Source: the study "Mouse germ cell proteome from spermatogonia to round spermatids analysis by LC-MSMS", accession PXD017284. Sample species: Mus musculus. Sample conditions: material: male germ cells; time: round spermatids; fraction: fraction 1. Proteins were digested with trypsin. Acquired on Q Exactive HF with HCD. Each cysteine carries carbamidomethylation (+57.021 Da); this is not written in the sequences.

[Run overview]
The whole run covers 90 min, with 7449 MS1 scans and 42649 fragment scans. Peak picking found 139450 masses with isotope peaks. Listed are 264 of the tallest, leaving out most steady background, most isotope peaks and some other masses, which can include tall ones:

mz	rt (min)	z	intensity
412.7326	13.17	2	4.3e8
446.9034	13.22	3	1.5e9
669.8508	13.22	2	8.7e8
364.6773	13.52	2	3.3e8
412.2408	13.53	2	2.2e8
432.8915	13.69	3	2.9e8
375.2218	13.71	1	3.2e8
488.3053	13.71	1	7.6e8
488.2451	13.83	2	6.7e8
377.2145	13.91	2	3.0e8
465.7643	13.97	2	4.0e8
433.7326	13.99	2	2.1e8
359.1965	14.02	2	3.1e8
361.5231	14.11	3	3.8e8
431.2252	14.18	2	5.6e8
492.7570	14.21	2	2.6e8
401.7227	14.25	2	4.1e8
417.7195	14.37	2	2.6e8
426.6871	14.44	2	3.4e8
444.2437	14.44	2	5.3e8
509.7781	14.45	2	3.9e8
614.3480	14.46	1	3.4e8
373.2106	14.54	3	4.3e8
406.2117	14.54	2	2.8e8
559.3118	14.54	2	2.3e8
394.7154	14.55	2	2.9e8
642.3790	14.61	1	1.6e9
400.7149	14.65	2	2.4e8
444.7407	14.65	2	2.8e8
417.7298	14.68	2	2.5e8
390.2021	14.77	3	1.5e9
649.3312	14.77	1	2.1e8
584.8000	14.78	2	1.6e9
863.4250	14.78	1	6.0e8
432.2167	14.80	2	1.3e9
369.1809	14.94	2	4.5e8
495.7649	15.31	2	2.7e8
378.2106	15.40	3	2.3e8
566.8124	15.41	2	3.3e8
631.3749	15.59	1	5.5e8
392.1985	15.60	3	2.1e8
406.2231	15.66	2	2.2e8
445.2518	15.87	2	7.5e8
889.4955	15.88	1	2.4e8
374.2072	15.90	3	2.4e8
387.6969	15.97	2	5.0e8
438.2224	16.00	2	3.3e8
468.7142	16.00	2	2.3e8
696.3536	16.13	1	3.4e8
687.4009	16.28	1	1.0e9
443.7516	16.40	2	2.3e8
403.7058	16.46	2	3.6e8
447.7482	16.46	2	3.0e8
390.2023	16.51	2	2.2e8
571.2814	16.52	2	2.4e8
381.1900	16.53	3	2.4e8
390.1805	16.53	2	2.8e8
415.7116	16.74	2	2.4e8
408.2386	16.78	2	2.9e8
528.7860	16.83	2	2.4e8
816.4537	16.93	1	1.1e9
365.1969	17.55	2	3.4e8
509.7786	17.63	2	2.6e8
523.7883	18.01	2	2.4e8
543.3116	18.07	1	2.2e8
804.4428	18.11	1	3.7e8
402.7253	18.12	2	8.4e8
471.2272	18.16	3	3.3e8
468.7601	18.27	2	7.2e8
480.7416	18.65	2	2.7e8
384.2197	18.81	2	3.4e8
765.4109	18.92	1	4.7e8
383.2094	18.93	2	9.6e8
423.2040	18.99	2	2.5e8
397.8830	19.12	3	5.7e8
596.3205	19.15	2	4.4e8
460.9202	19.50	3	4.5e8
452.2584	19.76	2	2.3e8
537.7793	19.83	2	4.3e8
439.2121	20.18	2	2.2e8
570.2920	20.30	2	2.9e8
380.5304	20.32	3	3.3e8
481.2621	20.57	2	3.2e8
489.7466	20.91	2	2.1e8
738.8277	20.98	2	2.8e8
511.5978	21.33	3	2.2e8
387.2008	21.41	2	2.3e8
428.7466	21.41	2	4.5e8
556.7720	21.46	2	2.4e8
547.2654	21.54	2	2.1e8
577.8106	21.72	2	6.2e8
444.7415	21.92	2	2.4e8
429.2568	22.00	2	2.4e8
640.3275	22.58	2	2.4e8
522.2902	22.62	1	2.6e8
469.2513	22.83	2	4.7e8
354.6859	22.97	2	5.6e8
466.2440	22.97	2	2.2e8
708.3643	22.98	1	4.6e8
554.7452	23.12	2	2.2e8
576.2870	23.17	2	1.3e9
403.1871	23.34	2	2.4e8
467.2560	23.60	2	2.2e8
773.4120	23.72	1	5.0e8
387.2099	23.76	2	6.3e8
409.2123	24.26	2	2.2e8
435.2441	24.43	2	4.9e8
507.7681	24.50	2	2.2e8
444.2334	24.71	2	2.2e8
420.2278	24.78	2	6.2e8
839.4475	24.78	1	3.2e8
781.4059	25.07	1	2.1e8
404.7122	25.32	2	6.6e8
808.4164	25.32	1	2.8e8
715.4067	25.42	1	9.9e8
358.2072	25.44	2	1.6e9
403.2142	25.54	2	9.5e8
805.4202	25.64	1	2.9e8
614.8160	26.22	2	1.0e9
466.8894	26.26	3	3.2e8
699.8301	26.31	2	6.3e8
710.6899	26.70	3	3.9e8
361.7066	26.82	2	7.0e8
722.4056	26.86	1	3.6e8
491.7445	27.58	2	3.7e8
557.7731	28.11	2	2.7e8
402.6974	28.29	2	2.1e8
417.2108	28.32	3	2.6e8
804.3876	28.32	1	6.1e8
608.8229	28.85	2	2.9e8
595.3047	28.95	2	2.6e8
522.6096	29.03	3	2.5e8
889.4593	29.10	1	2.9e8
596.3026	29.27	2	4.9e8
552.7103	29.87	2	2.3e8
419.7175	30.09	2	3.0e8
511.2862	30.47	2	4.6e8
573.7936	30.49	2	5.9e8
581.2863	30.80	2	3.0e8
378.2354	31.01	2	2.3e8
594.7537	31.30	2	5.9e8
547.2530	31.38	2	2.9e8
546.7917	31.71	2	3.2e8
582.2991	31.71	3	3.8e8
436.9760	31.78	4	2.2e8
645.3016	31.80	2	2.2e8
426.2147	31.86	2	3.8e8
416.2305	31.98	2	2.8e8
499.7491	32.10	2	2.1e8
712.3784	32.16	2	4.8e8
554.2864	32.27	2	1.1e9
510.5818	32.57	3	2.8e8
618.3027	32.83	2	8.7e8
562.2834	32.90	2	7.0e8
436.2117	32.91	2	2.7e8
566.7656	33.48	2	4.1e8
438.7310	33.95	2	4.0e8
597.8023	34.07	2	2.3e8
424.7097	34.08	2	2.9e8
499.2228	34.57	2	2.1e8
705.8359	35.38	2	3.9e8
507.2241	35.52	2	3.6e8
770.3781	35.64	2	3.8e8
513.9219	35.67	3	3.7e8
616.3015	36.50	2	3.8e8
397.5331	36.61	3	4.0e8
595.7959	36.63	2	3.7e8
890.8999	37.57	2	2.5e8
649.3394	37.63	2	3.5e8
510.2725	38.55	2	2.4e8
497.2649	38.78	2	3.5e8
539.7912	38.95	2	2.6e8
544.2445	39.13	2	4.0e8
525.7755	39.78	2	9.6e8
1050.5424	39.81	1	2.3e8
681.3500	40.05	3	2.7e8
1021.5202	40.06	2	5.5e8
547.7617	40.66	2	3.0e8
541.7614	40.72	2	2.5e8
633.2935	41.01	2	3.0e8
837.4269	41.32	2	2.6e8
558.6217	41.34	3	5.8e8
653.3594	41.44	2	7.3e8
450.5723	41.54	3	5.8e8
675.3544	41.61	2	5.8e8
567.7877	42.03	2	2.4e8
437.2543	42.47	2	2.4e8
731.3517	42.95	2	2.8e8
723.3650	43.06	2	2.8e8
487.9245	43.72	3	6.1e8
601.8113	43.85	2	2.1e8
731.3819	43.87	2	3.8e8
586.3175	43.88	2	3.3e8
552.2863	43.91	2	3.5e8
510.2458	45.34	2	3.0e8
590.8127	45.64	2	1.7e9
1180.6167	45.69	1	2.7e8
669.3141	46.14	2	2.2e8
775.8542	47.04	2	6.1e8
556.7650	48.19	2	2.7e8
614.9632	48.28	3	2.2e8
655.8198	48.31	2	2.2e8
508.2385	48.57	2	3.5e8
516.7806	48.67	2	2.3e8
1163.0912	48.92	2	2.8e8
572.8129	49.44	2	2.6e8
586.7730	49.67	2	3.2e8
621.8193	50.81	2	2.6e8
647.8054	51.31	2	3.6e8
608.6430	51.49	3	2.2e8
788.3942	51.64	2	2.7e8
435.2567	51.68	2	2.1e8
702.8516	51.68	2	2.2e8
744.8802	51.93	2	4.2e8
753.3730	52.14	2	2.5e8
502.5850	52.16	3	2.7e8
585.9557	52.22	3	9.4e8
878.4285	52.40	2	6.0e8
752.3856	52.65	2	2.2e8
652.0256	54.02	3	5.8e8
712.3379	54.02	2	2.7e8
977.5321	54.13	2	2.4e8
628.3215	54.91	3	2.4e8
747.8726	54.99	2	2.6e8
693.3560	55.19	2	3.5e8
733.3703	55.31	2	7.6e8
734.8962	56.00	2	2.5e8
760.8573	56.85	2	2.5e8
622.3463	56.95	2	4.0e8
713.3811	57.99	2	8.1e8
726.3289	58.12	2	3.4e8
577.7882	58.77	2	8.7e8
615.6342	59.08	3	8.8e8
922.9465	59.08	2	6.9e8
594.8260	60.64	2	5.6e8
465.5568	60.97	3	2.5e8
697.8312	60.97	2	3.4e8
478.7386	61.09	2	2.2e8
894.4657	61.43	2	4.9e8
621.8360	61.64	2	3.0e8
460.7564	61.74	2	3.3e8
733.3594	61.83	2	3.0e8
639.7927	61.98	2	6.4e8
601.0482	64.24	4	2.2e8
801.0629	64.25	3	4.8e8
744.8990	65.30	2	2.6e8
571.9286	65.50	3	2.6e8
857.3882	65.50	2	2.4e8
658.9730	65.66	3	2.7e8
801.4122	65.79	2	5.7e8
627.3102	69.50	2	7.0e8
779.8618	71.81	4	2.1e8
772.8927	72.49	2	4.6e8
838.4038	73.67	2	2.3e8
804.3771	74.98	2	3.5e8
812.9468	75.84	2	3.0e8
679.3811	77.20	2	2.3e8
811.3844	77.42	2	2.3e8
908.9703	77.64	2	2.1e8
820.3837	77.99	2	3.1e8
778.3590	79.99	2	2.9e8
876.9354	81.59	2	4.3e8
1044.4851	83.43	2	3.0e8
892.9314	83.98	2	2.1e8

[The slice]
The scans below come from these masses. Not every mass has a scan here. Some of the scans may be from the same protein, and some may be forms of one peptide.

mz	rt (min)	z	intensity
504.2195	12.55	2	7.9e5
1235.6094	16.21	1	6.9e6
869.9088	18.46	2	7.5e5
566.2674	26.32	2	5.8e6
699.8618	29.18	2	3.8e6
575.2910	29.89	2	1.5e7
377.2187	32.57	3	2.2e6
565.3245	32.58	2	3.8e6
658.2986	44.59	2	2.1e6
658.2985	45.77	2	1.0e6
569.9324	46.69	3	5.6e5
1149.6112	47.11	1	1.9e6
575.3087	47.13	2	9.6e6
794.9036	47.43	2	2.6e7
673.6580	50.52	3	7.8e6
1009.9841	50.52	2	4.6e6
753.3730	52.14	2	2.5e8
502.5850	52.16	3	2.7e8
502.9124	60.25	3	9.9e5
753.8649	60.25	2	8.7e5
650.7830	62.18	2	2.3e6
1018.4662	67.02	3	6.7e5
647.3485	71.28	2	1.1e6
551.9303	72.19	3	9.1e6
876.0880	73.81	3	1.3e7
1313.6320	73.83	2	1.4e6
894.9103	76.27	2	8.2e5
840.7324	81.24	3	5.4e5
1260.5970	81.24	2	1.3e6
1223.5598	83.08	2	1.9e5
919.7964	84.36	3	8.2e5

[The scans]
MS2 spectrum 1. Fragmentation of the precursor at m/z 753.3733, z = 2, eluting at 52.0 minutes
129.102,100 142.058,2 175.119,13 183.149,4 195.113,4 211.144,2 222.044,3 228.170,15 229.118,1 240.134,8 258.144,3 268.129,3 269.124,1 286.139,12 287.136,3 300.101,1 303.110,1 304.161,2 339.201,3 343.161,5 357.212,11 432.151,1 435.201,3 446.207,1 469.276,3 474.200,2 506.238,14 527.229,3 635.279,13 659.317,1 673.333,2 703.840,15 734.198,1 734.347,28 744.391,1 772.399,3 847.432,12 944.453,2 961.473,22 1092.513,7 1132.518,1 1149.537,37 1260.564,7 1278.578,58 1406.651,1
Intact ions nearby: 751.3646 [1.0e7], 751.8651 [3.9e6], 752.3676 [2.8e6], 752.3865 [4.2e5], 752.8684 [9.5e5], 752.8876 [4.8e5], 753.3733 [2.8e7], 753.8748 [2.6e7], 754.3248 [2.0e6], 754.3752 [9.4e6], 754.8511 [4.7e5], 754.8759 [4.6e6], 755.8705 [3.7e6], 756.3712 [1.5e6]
Matched peaks:
175.119 y1+ +R
304.161 y2+ +E
435.201 y3+ +M
506.238 y4+ +A
635.279 y5+ +E
734.347 y6+ +V
847.432 y7+ +I
961.473 y8+ +N
1092.513 y9+ +M
1149.537 y10+ +G
1278.578 y11+ +E
703.840 y12++ +K
228.170 b2+ +VK
357.212 b3+ +E
659.317 b6+ +GMN
772.399 b7+ +I
287.136 y2-NH3+
944.453 y8-NH3+
1132.518 y10-NH3+
1260.564 y11-H2O+
211.144 b2-NH3+
339.201 b3-H2O+
229.118 int VE
240.134 int KE-H2O
258.144 int KE
303.110 int GMN
432.151 int EGMN
446.207 int KEGM
Suggested sequence: VKEGMNIVEAMER - confident, 99%
From: Peptidyl-prolyl cis-trans isomerase A (Ppia, P17742)

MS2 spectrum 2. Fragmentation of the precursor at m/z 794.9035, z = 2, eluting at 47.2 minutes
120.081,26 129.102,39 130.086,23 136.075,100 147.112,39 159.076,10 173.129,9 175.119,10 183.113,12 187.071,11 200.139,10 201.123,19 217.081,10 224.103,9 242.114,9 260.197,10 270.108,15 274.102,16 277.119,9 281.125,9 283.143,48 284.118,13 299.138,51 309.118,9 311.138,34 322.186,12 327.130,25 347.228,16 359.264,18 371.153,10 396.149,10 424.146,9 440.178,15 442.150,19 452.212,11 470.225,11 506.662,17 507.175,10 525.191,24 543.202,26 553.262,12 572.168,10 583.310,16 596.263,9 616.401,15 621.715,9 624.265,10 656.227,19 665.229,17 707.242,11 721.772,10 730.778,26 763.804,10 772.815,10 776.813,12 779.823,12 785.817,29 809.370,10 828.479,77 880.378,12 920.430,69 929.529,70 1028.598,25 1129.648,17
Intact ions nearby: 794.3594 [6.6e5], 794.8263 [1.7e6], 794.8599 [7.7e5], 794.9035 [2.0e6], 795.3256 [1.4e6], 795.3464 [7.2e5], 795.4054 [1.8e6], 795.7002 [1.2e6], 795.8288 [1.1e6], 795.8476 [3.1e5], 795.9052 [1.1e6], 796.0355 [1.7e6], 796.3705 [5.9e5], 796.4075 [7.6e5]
Matched peaks:
147.112 y1+ +K
359.264 y3+ +LV
616.401 y6+ +ASV
828.479 y8+ +PD
929.529 y9+ +T
1028.598 y10+ +V
1129.648 y11+ +T
187.071 b2+ +EG
129.102 y1-H2O+
130.086 y1-NH3+
270.108 b3-H2O+
327.130 b4-H2O+
543.202 b6-H2O+
159.076 a2+
274.102 int TGD
371.153 int PDAS
470.225 int PDASV
583.310 int PDASVL
Suggested sequence: EGTGDTVTPDASVLVK - confident, 99%
From: Inactive peptidyl-prolyl cis-trans isomerase FKBP6 (Fkbp6, Q91XW8)

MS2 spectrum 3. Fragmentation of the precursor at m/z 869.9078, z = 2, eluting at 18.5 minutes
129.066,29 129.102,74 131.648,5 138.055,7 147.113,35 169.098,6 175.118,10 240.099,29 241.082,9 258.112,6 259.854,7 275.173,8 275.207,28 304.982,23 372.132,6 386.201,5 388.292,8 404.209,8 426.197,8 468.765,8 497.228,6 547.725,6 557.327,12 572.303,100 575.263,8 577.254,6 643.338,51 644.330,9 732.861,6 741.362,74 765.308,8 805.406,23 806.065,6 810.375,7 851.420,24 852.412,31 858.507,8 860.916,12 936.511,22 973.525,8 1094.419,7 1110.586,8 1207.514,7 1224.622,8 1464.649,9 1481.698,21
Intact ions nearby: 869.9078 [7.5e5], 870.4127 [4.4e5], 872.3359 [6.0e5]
Matched peaks:
147.113 y1+ +K
275.207 y2+ +K
388.292 y3+ +L
858.507 y7+
973.525 y8+ +D
1110.586 y9+ +H
1224.622 y10+ +N
1481.698 y12+ +PC
741.362 y12++
805.406 y13++ +Q
258.112 b2+ +EQ
129.102 y1-H2O+
732.861 y12-NH3++
240.099 b2-H2O+
241.082 b2-NH3+
860.916 p-H2O++
372.132 int PCN
Suggested sequence: EQPCNHDINNELKK - confident, 99%
From: Inactive peptidyl-prolyl cis-trans isomerase FKBP6 (Fkbp6, Q91XW8)

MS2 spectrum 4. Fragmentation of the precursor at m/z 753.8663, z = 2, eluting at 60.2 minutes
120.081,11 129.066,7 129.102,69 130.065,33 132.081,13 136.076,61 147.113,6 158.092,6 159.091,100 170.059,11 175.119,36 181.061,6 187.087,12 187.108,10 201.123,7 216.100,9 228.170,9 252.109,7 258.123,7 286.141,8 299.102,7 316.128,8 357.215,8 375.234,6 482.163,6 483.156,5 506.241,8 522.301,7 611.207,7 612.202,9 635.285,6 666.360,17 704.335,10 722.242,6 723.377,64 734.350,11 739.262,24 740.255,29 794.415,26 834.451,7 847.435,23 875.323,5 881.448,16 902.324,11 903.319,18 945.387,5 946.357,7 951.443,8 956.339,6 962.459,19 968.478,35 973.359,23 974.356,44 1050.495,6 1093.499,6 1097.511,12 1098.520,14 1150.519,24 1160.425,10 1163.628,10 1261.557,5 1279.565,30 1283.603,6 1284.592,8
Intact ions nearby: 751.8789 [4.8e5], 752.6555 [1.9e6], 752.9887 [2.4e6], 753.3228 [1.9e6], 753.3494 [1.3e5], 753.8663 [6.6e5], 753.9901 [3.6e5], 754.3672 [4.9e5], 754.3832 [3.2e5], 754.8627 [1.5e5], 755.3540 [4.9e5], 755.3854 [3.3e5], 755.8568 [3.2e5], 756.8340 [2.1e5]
Relative to scan 1, this peptide measures about 0.99 Da heavier. Shared peaks include scan 1's b2+, b3+, y1+, y4+, y5+, y6+ and y7+. Shifted by that mass, divided by the ion's charge: that scan's y8+ to 962.459, y9+ to 1093.499, y10+ to 1150.519, y11+ to 1279.565, y12++ to 704.335.
Matched peaks:
175.119 y1+ +R
506.241 y4+ +AME
635.285 y5+ +E
734.350 y6+ +V
847.435 y7+ +I
962.459 y8+ +N[Deamidated]
1093.499 y9+ +M
1150.519 y10+ +G
1279.565 y11+ +E
704.335 y12++ +K
228.170 b2+ +VK
357.215 b3+ +E
158.092 y1-NH3+
1261.557 y11-H2O+
Suggested sequence: VKEGMN[Deamidated]IVEAMER - confident, 99%
From: Peptidyl-prolyl cis-trans isomerase A (Ppia, P17742)

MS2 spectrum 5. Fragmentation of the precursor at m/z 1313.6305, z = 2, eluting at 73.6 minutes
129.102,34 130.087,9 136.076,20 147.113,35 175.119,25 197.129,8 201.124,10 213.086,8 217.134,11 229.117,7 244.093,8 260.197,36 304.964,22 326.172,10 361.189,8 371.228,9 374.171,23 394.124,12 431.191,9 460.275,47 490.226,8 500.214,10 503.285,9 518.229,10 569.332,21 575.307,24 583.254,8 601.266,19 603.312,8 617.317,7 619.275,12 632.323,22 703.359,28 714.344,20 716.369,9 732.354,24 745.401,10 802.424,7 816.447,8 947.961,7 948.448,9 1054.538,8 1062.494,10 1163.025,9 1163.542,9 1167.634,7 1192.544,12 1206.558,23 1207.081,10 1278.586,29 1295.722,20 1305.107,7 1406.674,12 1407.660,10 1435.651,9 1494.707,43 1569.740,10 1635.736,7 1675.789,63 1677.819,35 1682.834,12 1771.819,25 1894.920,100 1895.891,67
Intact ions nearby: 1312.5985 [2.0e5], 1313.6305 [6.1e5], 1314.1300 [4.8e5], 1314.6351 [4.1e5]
Matched peaks:
147.113 y1+ +K
260.197 y2+ +L
460.275 y4+ +AE
575.307 y5+ +D
703.359 y6+ +Q
802.424 y7+ +V
1062.494 y9+ +ME
1278.586 y11+ +SE
1406.674 y12+ +K
1569.740 y13+ +Y
1682.834 y14+ +L
1894.920 y16+ +PD
947.961 y16++
1206.558 y21++
603.312 b6+
732.354 b7+ +E
129.102 y1-H2O+
130.087 y1-NH3+
371.228 y3-H2O+
197.129 b2-H2O+
714.344 b7-H2O+
1305.107 p-NH3++
201.124 int DL-CO
213.086 int PD
229.117 int DL
244.093 int QD
326.172 int PDL
374.171 int PFE
431.191 int GPFE
136.076 Imm-Y
Suggested sequence: ITSGPFEPDLYKSEMEVQDAELK - confident, 99%
From: Proliferation-associated protein 2G4 (Pa2g4, P50580)

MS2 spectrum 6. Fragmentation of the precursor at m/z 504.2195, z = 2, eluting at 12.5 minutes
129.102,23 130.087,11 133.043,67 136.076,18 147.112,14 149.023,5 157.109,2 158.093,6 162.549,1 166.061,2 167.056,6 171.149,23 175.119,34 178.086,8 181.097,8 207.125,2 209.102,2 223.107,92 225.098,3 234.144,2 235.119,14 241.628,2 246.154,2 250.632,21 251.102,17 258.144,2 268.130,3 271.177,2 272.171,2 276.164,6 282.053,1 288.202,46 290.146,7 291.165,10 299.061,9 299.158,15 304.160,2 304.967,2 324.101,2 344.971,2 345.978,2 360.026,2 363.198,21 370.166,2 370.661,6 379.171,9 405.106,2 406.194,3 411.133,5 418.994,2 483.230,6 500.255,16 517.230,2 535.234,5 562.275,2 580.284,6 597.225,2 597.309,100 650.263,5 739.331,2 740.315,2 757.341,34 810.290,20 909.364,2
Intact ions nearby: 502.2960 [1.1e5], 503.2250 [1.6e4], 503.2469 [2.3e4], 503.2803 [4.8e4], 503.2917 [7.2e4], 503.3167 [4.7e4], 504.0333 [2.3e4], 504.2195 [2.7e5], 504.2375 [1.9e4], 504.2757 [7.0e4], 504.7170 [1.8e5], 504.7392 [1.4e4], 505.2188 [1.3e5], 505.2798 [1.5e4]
Matched peaks:
175.119 y1+ +R
276.164 y2+ +T
363.198 y3+ +S
500.255 y4+ +H
250.632 y4++
597.309 y5+ +P
299.158 y5++
757.341 y6+ +C
379.171 y6++
251.102 b2+ +SY
411.133 b3+ +C
157.109 y1-H2O+
158.093 y1-NH3+
483.230 y4-NH3+
241.628 y4-H2O++
580.284 y5-NH3+
739.331 y6-H2O+
740.315 y6-NH3+
370.166 y6-H2O++
370.661 y6-NH3++
223.107 a2+
207.125 int PH-CO
225.098 int HS
235.119 int PH
324.101 int YC
133.043 Imm-C(cam)
136.076 Imm-Y
Suggested sequence: SYCPHSTR - confident, 99%
From: Thioredoxin reductase 3 (Txnrd3, Q99MD6)

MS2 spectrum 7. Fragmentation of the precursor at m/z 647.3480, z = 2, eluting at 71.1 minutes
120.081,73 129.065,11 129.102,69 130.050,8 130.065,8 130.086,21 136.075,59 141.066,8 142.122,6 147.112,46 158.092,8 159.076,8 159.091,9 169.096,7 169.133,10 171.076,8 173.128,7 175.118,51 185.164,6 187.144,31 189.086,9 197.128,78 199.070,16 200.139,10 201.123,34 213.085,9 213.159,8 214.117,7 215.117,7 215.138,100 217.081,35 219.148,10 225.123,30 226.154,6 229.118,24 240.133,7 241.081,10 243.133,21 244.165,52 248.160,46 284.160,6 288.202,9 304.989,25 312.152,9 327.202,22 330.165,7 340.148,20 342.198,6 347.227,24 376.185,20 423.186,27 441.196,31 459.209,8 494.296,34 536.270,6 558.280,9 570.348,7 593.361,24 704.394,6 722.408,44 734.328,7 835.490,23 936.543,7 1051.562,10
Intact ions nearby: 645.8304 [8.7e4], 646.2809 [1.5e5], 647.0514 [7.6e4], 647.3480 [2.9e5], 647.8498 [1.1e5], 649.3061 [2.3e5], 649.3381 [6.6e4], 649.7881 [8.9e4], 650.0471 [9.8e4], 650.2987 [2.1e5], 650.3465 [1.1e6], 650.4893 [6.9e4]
Matched peaks:
147.112 y1+ +K
248.160 y2+ +T
347.227 y3+ +V
494.296 y4+ +F
593.361 y5+ +V
722.408 y6+ +E
835.490 y7+ +I
936.543 y8+ +T
1051.562 y9+ +D
243.133 b2+ +EL
459.209 b4+ +DT
129.102 y1-H2O+
130.086 y1-NH3+
704.394 y6-H2O+
225.123 b2-H2O+
340.148 b3-H2O+
441.196 b4-H2O+
215.138 a2+
330.165 a3+
173.128 int VT-CO
189.086 int DT-CO
199.070 int DT-H2O
201.123 int VT
217.081 int DT
229.118 int LD
376.185 int EVF
120.081 Imm-F
Suggested sequence: ELDTIEVFVTK - confident, 99%
From: Alpha/beta hydrolase domain-containing protein 17A (Abhd17a, Q99JW1)

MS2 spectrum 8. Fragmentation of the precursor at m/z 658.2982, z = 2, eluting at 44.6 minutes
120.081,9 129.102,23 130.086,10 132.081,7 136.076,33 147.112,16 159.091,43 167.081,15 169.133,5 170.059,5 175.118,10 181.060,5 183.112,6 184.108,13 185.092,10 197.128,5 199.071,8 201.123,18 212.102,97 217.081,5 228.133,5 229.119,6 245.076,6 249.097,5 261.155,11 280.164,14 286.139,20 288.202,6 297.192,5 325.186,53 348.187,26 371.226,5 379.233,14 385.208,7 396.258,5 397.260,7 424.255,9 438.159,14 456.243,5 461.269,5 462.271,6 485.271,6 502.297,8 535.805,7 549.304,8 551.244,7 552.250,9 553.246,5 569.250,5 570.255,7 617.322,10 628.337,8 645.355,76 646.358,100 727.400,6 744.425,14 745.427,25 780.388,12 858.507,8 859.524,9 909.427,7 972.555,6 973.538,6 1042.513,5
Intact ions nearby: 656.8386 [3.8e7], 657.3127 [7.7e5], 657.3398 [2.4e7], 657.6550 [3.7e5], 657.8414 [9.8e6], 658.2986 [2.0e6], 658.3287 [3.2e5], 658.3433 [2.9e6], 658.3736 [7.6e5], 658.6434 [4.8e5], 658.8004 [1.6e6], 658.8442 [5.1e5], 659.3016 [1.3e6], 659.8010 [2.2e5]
Matched peaks:
147.112 y1+ +K
502.297 y4+ +QQV
617.322 y5+ +N[Deamidated]
780.388 y6+ +Y
909.427 y7+ +E
129.102 y1-H2O+
130.086 y1-NH3+
485.271 y4-NH3+
136.076 Imm-Y
159.091 Imm-W
Suggested sequence: YGWEYN[Deamidated]QQVK - fairly confident, 90%
From: Thioredoxin reductase 3 (Txnrd3, Q99MD6)

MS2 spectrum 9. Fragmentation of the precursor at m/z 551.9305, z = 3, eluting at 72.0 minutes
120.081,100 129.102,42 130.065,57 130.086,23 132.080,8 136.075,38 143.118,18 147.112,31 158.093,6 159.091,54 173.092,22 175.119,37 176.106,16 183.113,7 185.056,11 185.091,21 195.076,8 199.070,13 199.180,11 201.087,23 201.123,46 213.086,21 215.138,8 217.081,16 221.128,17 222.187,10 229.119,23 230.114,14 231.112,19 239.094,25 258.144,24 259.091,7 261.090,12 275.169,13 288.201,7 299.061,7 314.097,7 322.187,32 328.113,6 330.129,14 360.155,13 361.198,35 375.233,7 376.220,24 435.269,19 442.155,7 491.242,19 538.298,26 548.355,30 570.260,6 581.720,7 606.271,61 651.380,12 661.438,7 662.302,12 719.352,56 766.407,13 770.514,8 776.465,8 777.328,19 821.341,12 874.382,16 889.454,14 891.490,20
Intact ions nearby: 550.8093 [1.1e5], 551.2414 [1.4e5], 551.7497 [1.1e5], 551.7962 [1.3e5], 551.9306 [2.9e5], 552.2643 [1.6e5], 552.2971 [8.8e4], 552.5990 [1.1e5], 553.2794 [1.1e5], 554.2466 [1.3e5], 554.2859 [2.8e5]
Matched peaks:
147.112 y1+ +K
275.169 y2+ +Q
376.220 y3+ +T
491.242 y4+ +D
606.271 y5+ +D
719.352 y6+ +L
889.454 y8+ +GL
821.341 b7+
129.102 y1-H2O+
130.086 y1-NH3+
258.144 y2-NH3+
231.112 b2-H2O+
221.128 a2+
330.129 int AEE
120.081 Imm-F
159.091 Imm-W
Suggested sequence: FTAEEWGLLDDTQK via the M+1 peak - confident, 99%
From: RIKEN cDNA 1700020N01 gene (1700020N01Rik, Q8CF20)

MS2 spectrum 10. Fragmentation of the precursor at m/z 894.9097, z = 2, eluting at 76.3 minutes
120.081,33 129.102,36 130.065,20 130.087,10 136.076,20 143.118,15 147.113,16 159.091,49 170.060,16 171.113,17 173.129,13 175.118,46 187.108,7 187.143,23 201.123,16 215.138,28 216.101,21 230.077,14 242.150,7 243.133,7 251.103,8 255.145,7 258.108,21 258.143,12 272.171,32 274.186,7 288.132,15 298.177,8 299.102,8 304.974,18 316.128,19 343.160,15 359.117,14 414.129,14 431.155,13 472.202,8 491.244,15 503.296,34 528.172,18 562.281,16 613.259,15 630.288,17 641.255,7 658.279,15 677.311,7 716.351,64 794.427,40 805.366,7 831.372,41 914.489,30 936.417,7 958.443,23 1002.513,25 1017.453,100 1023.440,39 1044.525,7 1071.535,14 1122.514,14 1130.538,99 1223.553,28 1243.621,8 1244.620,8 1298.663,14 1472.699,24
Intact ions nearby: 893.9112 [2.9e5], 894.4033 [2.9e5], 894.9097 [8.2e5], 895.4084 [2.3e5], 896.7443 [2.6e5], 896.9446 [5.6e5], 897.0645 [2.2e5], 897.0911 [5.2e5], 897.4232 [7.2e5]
Matched peaks:
175.118 y1+ +R
272.171 y2+ +P
716.351 y6+
831.372 y7+ +D
1017.453 y8+ +W
1130.538 y9+ +I
1243.621 y10+ +I
1472.699 y12+ +DN
316.128 b2+ +WE
431.155 b3+ +D
658.279 b5+ +NI
255.145 y2-NH3+
528.172 b4-NH3+
641.255 b5-NH3+
288.132 a2+
630.288 a5+
230.077 int DN
343.160 int DNI
359.117 int EDN
472.202 int EDNI
159.091 Imm-W
1244.620 y10+ isotope
Suggested sequence: WEDNIIWDAQNMPR via the M+1 peak - confident, 99%
From: Transcription initiation factor TFIID subunit 1 (Taf1, Q80UV9)

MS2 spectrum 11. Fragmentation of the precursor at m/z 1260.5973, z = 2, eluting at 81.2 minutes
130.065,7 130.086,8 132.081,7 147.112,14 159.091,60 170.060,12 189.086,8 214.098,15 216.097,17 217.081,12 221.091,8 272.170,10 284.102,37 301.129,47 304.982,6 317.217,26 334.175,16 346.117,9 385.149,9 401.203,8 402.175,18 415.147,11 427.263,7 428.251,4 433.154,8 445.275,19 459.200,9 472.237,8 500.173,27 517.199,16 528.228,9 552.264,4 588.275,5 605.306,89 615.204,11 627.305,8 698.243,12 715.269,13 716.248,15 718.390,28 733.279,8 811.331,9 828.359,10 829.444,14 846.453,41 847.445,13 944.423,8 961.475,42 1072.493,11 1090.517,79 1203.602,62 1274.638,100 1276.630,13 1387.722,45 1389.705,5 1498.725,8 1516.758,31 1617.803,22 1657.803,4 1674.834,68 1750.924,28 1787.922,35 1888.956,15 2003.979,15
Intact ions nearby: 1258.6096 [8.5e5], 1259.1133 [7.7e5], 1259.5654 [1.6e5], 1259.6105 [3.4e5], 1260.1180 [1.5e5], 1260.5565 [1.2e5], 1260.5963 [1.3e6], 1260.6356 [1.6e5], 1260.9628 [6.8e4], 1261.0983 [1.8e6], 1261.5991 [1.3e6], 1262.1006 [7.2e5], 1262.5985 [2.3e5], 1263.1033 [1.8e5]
Matched peaks:
147.112 y1+ +K
317.217 y3+ +GL
445.275 y4+ +Q
605.306 y5+ +C
718.390 y6+ +I
846.453 y7+ +Q
961.475 y8+ +D
1090.517 y9+ +E
1203.602 y10+ +I
1274.638 y11+ +A
1387.722 y12+ +I
1516.758 y13+ +E
1617.803 y14+ +T
1674.834 y15+ +G
1787.922 y16+ +L
1888.956 y17+ +T
2003.979 y18+ +N[Deamidated]
301.129 b2+ +WN
402.175 b3+ +T
517.199 b4+ +D
733.279 b6+ +N[Deamidated]T
130.086 y1-NH3+
427.263 y4-H2O+
428.251 y4-NH3+
588.275 y5-NH3+
1657.803 y15-NH3+
284.102 b2-NH3+
385.149 b3-NH3+
500.173 b4-NH3+
615.204 b5-NH3+
715.269 b6-H2O+
716.248 b6-NH3+
828.359 b7-H2O+
189.086 int TD-CO
216.097 int NT
217.081 int TD
346.117 int CQG
401.203 int LGTE
433.154 int TDN[Deamidated]T
459.200 int ICQG
159.091 Imm-W
Suggested sequence: WNTDN[Deamidated]TLGTEIAIEDQICQGLK - confident, 99%
From: Non-selective voltage-gated ion channel VDAC2 (Vdac2, Q60930)

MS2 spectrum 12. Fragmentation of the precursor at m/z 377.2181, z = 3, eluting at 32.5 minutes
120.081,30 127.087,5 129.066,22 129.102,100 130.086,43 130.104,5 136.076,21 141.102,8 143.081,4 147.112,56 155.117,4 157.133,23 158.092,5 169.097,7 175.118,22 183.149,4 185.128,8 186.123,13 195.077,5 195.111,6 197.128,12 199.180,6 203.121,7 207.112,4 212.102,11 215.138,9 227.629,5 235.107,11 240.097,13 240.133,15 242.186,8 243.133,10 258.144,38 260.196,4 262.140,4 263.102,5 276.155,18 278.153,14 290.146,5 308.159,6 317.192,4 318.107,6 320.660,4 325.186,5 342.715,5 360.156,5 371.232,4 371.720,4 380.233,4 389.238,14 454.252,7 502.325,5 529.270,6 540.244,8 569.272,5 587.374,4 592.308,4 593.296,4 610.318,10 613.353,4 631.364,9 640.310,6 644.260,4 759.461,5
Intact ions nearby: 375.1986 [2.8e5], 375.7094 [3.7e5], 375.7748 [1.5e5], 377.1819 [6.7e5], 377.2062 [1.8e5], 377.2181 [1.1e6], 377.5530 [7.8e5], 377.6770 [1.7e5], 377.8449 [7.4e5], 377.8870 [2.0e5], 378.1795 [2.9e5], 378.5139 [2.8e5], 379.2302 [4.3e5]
Matched peaks:
147.112 y1+ +K
276.155 y2+ +E
389.238 y3+ +I
502.325 y4+ +L
631.364 y5+ +E
759.461 y6+ +K
380.233 y6++
129.102 y1-H2O+
130.086 y1-NH3+
258.144 y2-H2O+
371.232 y3-H2O+
613.353 y5-H2O+
371.720 y6-NH3++
240.097 b2-H2O+
610.318 b5-H2O+
130.104 y1-H2O+ isotope
Suggested sequence: EQIKELIEK - confident, 99%
From: TSC22 domain family protein 1 (Tsc22d1, P62500)

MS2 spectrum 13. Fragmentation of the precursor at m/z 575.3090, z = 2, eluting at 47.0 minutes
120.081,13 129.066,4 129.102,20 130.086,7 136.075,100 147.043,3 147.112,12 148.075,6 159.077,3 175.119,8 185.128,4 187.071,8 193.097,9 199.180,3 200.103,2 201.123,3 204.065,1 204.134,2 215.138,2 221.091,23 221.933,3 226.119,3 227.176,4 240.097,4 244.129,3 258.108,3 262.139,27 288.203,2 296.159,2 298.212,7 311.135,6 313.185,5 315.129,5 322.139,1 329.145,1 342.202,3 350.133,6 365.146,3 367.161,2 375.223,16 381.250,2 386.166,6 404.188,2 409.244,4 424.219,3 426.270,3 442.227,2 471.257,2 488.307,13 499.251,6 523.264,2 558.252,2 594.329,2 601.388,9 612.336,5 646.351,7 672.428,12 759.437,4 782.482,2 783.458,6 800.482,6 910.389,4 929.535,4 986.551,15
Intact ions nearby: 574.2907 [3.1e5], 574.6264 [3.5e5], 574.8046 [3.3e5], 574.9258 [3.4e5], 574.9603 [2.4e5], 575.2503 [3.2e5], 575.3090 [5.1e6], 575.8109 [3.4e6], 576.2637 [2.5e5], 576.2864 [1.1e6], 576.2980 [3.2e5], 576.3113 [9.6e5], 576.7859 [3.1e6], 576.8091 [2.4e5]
Matched peaks:
147.112 y1+ +K
262.139 y2+ +D
375.223 y3+ +I
488.307 y4+ +L
601.388 y5+ +L
672.428 y6+ +A
800.482 y7+ +Q
929.535 y8+ +E
986.551 y9+ +G
221.091 b2+ +YG
350.133 b3+ +E
129.102 y1-H2O+
130.086 y1-NH3+
244.129 y2-H2O+
782.482 y7-H2O+
783.458 y7-NH3+
193.097 a2+
322.139 a3+
159.077 int GE-CO
185.128 int AL
187.071 int GE
199.180 int LL-CO
200.103 int QA
227.176 int LL
240.097 int EQ-H2O
258.108 int EQ
298.212 int ALL
311.135 int EQA-H2O
313.185 int QAL
315.129 int GEQ
329.145 int EQA
342.202 int LID
386.166 int GEQA
426.270 int QALL
442.227 int EQAL
136.075 Imm-Y
Suggested sequence: YGEQALLIDK - confident, 99%
From: Inactive peptidyl-prolyl cis-trans isomerase FKBP6 (Fkbp6, Q91XW8)

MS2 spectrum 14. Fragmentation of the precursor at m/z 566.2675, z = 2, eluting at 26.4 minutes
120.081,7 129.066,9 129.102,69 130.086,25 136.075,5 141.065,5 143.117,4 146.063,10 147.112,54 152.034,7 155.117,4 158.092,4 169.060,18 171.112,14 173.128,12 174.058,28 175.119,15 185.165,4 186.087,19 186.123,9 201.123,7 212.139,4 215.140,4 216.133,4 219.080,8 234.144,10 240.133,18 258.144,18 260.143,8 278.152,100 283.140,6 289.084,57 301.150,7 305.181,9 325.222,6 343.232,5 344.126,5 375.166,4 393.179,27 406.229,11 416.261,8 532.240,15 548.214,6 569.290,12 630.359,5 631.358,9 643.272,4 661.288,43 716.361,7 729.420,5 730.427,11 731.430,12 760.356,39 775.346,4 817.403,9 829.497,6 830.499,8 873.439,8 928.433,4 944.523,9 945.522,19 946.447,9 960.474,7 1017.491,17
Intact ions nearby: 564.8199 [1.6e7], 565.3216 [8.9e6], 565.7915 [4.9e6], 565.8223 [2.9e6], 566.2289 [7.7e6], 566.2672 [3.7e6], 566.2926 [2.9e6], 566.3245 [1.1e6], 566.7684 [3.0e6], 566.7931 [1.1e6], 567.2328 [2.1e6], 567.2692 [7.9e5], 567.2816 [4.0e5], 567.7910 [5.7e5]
Matched peaks:
147.112 y1+ +K
234.144 y2+ +S
305.181 y3+ +A
406.229 y4+ +T
569.290 y5+ +Y
716.361 y6+ +F
817.403 y7+ +T
946.447 y8+ +E
186.087 b2+ +GQ
129.102 y1-H2O+
130.086 y1-NH3+
216.133 y2-H2O+
928.433 y8-H2O+
169.060 b2-NH3+
158.092 a2+
120.081 Imm-F
136.075 Imm-Y
Suggested sequence: GQETFYTASK - confident, 99%
From: Thioredoxin reductase 3 (Txnrd3, Q99MD6)

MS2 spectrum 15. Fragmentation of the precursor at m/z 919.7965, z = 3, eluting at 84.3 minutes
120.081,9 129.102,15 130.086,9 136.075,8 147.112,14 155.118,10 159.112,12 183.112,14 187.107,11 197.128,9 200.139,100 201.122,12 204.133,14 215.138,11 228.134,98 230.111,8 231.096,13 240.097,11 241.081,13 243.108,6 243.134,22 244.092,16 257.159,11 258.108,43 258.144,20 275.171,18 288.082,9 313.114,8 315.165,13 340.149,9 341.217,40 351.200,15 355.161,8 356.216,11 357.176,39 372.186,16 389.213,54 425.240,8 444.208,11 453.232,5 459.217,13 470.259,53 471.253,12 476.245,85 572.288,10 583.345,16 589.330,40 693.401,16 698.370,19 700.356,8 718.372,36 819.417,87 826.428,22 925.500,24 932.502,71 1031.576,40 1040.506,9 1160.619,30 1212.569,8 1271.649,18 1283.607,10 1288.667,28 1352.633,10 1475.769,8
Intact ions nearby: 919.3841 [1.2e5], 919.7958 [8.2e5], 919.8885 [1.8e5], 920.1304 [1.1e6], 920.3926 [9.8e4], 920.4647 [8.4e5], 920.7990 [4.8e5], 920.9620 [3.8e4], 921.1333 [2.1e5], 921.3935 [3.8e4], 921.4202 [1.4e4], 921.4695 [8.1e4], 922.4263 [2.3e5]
Matched peaks:
147.112 y1+ +K
275.171 y2+ +Q
389.213 y3+ +N
476.245 y4+ +S
589.330 y5+ +I
718.372 y6+ +E
819.417 y7+ +T
932.502 y8+ +L
1031.576 y9+ +V
1160.619 y10+ +E
1288.667 y11+ +Q
228.134 b2+ +NI
341.217 b3+ +L
470.259 b4+ +E
583.345 b5+ +L
698.370 b6+ +D
826.428 b7+ +Q
925.500 b8+ +V
1212.569 b11+ +DDG
1283.607 b12+ +A
129.102 y1-H2O+
130.086 y1-NH3+
257.159 y2-H2O+
258.144 y2-NH3+
372.186 y3-NH3+
459.217 y4-NH3+
230.111 y4-NH3++
700.356 y6-H2O+
1271.649 y11-NH3+
453.232 b4-NH3+
1352.633 b13-H2O+
200.139 a2+
159.112 int SV-CO
183.112 int IS-H2O
187.107 int SV
197.128 int LT-H2O
201.122 int IS
215.138 int LT
231.096 int TE
240.097 int QE-H2O
243.108 int NQ
243.134 int LE
244.092 int DQ
258.108 int QE
288.082 int DDG
315.165 int SVQ
356.216 int ILE
357.176 int LDQ
444.208 int SVQE
Suggested sequence: NILELDQVDDGASVQEVLTEISNQK - confident, 99%
From: Thioredoxin reductase 3 (Txnrd3, Q99MD6)

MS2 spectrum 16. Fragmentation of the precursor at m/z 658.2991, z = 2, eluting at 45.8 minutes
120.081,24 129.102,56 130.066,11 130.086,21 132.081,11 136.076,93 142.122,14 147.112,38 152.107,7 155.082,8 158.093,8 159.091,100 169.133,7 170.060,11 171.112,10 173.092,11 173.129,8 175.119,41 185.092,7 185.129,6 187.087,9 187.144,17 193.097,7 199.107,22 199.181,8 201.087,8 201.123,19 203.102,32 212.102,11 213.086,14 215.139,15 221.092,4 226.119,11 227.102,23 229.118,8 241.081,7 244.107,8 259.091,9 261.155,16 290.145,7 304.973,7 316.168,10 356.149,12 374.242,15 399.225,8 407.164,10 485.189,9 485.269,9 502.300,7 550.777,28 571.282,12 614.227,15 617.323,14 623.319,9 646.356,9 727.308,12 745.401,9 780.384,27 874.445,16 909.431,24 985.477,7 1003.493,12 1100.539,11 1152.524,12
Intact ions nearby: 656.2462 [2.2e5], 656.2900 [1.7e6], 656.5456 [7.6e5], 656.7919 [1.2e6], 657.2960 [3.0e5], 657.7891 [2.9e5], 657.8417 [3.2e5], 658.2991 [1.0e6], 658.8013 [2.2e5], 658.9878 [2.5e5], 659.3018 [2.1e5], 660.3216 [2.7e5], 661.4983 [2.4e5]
Same precursor as scan 8. Shared peaks include that scan's y1+, y4+, y5+, y6+ and y7+.
Matched peaks:
147.112 y1+ +K
374.242 y3+ +QV
502.300 y4+ +Q
617.323 y5+ +N[Deamidated]
780.384 y6+ +Y
909.431 y7+ +E
1152.524 y9+ +GW
221.092 b2+ +YG
407.164 b3+ +W
129.102 y1-H2O+
130.086 y1-NH3+
485.269 y4-NH3+
193.097 a2+
136.076 Imm-Y
159.091 Imm-W
Suggested sequence: YGWEYN[Deamidated]QQVK - confident, 99%
From: Thioredoxin reductase 3 (Txnrd3, Q99MD6)

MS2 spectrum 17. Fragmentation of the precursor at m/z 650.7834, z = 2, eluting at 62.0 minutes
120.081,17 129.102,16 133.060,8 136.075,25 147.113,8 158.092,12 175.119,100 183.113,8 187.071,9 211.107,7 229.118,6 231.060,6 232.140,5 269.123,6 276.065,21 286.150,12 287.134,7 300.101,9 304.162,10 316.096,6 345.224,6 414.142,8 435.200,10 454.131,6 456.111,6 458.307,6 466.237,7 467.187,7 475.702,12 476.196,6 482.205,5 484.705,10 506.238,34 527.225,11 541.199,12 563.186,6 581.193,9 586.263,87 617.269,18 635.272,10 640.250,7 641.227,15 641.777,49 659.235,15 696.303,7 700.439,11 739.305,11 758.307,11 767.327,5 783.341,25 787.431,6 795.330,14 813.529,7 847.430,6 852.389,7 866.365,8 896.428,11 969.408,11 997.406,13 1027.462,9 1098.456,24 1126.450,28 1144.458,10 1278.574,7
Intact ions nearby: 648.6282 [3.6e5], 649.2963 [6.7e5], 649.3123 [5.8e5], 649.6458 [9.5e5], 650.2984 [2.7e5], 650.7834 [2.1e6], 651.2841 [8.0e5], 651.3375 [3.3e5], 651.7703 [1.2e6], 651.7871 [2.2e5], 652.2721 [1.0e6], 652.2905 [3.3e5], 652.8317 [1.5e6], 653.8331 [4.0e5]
Matched peaks: -
Suggested sequence: no reliable match

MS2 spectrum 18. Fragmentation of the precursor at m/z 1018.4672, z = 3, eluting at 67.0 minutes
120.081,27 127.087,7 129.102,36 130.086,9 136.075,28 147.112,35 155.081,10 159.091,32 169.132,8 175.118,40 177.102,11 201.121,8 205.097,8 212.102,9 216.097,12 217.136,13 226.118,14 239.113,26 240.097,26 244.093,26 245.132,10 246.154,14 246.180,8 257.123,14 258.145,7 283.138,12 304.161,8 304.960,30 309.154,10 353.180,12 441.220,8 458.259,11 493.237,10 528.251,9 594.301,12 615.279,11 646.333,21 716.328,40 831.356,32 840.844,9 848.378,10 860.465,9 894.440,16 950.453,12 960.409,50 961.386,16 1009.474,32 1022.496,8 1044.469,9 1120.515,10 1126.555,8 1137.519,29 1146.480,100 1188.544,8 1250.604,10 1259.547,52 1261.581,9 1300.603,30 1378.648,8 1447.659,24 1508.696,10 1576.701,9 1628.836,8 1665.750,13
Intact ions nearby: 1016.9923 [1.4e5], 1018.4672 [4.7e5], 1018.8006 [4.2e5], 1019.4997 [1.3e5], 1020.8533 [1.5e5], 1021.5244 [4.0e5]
Matched peaks: -
Suggested sequence: unassigned

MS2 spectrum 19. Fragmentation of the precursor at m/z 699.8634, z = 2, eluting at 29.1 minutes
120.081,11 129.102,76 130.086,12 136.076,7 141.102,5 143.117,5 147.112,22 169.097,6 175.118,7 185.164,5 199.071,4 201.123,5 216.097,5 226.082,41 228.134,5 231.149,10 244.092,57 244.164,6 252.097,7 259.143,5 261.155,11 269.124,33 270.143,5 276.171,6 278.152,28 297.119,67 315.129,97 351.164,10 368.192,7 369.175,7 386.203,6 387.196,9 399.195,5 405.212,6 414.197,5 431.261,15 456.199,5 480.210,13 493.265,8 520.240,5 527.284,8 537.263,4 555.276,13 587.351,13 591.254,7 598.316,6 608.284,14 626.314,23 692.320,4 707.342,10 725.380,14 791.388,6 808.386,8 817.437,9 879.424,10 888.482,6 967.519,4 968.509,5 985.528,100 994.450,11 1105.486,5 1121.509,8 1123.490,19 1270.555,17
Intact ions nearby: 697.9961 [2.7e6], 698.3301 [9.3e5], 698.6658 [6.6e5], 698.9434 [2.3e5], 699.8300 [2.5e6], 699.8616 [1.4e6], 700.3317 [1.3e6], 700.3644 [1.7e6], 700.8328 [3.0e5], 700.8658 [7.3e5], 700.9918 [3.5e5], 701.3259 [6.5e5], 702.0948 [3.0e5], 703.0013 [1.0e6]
Matched peaks:
147.112 y1+ +K
261.155 y2+ +N
431.261 y4+ +AV
587.351 y6+ +GV
817.437 y8+ +TE
888.482 y9+ +A
985.528 y10+ +P
493.265 y10++
244.092 b2+ +EN
315.129 b3+ +A
414.197 b4+ +V
129.102 y1-H2O+
130.086 y1-NH3+
967.519 y10-H2O+
968.509 y10-NH3+
226.082 b2-H2O+
297.119 b3-H2O+
216.097 a2+
386.203 a4+
141.102 int PA-CO
169.097 int PA
228.134 int GVA
270.143 int PAT
555.276 int PATEGV
Suggested sequence: ENAVPATEGVAVNK - confident, 99%
From: a variant or close relative of TSC22 domain family protein 1 (Tsc22d1, P62500)
Probable co-eluting peptide: KFEDATVQSDMK, charge 2, m/z 699.83; its peaks: b2+ 276.171, y2+ 278.152, b3+ 405.212, y4+ 480.210, b4+ 520.240, b6+ 692.320, y6+ 707.342, b7+ 791.388, y7+ 808.386, y8+ 879.424, y9+ 994.450, b10+ 1121.509, y10+ 1123.490, y11+ 1270.555

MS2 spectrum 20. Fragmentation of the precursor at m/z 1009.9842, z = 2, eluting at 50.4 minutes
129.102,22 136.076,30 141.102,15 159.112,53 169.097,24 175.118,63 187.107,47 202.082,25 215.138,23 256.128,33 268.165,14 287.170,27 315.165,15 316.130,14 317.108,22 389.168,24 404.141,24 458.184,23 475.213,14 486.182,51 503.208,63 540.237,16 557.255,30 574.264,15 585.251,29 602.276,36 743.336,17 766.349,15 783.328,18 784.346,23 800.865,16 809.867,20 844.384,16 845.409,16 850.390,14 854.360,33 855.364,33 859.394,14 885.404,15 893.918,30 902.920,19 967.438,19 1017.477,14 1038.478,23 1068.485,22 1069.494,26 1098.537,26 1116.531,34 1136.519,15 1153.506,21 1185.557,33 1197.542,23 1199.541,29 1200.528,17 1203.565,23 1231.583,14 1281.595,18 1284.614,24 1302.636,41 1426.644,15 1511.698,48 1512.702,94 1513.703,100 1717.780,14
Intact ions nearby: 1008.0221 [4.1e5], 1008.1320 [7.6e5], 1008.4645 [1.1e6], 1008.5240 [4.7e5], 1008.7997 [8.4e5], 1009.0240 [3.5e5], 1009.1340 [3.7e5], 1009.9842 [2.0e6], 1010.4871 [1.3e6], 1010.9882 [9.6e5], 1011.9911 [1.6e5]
Matched peaks:
215.138 y2+ +VP
187.107 b2+ +VS
389.168 b4+ +SD
503.208 b5+ +N
602.276 b6+ +V
1038.478 b10+
1153.506 b11+ +D
1281.595 b12+ +K
766.349 b14++ +YS
809.867 b15++ +S
1717.780 b16+ +V
859.394 b16++
902.920 b17++ +S
169.097 b2-H2O+
256.128 b3-H2O+
486.182 b5-NH3+
585.251 b6-NH3+
1426.644 b13-H2O+
1513.703 b14-H2O+
800.865 b15-H2O++
850.390 b16-H2O++
893.918 b17-H2O++
159.112 a2+
475.213 a5+
317.108 int SDN
404.141 int SSDN
136.076 Imm-Y
Suggested sequence: VSSDNVADLHDKYSSVSVP - confident, 99%
From: Proteasome subunit beta type-5 (Psmb5, O55234)

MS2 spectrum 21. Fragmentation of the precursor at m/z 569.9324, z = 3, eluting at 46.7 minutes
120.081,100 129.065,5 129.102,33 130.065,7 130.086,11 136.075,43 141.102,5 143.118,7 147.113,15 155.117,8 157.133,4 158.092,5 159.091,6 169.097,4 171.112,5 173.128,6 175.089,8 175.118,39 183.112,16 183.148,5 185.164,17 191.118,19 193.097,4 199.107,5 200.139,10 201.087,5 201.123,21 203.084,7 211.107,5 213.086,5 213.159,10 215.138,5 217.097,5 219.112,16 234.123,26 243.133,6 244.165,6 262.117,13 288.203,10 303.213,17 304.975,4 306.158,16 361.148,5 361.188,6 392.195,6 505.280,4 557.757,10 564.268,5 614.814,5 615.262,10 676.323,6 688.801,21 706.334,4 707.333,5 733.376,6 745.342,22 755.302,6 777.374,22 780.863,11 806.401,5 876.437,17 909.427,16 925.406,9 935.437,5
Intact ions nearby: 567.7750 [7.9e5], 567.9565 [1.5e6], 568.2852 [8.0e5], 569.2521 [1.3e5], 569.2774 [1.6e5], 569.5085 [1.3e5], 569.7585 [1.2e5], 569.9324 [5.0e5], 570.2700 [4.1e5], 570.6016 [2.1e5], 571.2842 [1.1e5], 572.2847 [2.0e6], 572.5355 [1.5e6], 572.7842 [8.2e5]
Matched peaks:
175.118 y1+ +R
306.158 y2+ +M
557.757 y8++
615.262 y9++ +D
688.801 y10++ +F
745.342 y11++ +L
780.863 y12++ +A
219.112 b2+ +FA
158.092 y1-NH3+
191.118 a2+
120.081 Imm-F
Suggested sequence: FALFDEQHREEMR - confident, 99%
From: Transcription initiation factor TFIID subunit 1 (Taf1, Q80UV9)

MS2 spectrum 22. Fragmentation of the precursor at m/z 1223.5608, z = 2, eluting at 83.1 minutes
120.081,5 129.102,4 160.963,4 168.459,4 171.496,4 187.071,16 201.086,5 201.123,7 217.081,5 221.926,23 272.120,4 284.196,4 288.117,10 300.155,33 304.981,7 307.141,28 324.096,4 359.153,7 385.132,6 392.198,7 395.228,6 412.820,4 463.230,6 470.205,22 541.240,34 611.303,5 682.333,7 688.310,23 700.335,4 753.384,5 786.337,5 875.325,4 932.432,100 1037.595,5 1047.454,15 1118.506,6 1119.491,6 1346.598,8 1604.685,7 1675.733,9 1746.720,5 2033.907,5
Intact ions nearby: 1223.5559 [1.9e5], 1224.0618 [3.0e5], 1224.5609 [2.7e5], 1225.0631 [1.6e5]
Matched peaks:
307.141 y2+ +CK
470.205 y3+ +Y
541.240 y4+ +A
688.310 y5+ +F
932.432 y7+ +PF
1047.454 y8+ +D
1118.506 y9+ +A
1346.598 y11+ +DI
1604.685 y13+ +EE
1675.733 y14+ +A
2033.907 y18+
187.071 b2+ +EG
300.155 b3+ +L
129.102 y1-H2O+
395.228 b4-H2O+
611.303 b6-H2O+
682.333 b7-H2O+
753.384 b8-H2O+
201.086 int EA
201.123 int LS
217.081 int SE
284.196 int GLL
288.117 int SEA
359.153 int SEAA
392.198 int PFF
463.230 int PFFA
120.081 Imm-F
Suggested sequence: EGLLSEAAAEEDIADPFFAYCK - confident, 99%
From: PHD finger protein 14 (Phf14, Q9D4H9)

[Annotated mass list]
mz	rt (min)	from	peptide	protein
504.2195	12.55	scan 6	SYCPHSTR	Txnrd3
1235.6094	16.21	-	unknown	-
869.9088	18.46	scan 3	EQPCNHDINNELKK	Fkbp6
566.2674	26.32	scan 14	GQETFYTASK	Txnrd3
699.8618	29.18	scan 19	ENAVPATEGVAVNK	a variant or close relative of Tsc22d1
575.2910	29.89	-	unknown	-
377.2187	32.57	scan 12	EQIKELIEK	Tsc22d1
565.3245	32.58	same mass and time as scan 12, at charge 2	EQIKELIEK	Tsc22d1
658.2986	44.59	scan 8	YGWEYN[Deamidated]QQVK	Txnrd3
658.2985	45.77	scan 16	YGWEYN[Deamidated]QQVK	Txnrd3
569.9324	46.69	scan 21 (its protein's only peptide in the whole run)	FALFDEQHREEMR	Taf1 (rests on one peptide)
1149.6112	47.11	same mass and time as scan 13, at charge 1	YGEQALLIDK	Fkbp6
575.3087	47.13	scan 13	YGEQALLIDK	Fkbp6
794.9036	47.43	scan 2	EGTGDTVTPDASVLVK	Fkbp6
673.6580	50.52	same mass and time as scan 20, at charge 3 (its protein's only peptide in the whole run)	VSSDNVADLHDKYSSVSVP	Psmb5 (rests on one peptide)
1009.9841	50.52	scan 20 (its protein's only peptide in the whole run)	VSSDNVADLHDKYSSVSVP	Psmb5 (rests on one peptide)
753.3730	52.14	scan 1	VKEGMNIVEAMER	Ppia
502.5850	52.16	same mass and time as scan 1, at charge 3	VKEGMNIVEAMER	Ppia
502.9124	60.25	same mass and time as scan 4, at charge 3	VKEGMN[Deamidated]IVEAMER	Ppia
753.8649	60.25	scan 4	VKEGMN[Deamidated]IVEAMER	Ppia
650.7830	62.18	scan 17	unknown	-
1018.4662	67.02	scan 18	unknown	-
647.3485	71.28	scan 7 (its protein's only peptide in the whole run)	ELDTIEVFVTK	Abhd17a (rests on one peptide)
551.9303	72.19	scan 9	FTAEEWGLLDDTQK via the M+1 peak	RIKEN cDNA 1700020N01 gene (Q8CF20)
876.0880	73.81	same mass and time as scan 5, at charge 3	ITSGPFEPDLYKSEMEVQDAELK	Pa2g4
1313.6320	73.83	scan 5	ITSGPFEPDLYKSEMEVQDAELK	Pa2g4
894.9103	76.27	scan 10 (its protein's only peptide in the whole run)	WEDNIIWDAQNMPR via the M+1 peak	Taf1 (rests on one peptide)
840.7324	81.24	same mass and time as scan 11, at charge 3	WNTDN[Deamidated]TLGTEIAIEDQICQGLK	Vdac2
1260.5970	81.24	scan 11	WNTDN[Deamidated]TLGTEIAIEDQICQGLK	Vdac2
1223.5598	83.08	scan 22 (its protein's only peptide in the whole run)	EGLLSEAAAEEDIADPFFAYCK	Phf14 (rests on one peptide)
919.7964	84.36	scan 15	NILELDQVDDGASVQEVLTEISNQK	Txnrd3

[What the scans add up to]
- Scans 2, 3 and 13: 3 peptides of Inactive peptidyl-prolyl cis-trans isomerase FKBP6 (Fkbp6, Q91XW8). These scans cover residues 45-60, 241-250 and 282-295 of its 327 residues.
- Scans 6, 8, 14, 15 and 16: 4 peptides of Thioredoxin reductase 3 (Txnrd3, Q99MD6). These scans cover residues 83-90, 103-127, 239-248 and 300-309 of its 652 residues.
- Scans 10 and 21: 2 peptides of Transcription initiation factor TFIID subunit 1 (Taf1, Q80UV9). These scans cover residues 501-514 and 1230-1242 of its 1891 residues.
- Scans 12 and 19: 2 peptides of TSC22 domain family protein 1 (Tsc22d1, P62500) or of its close relatives.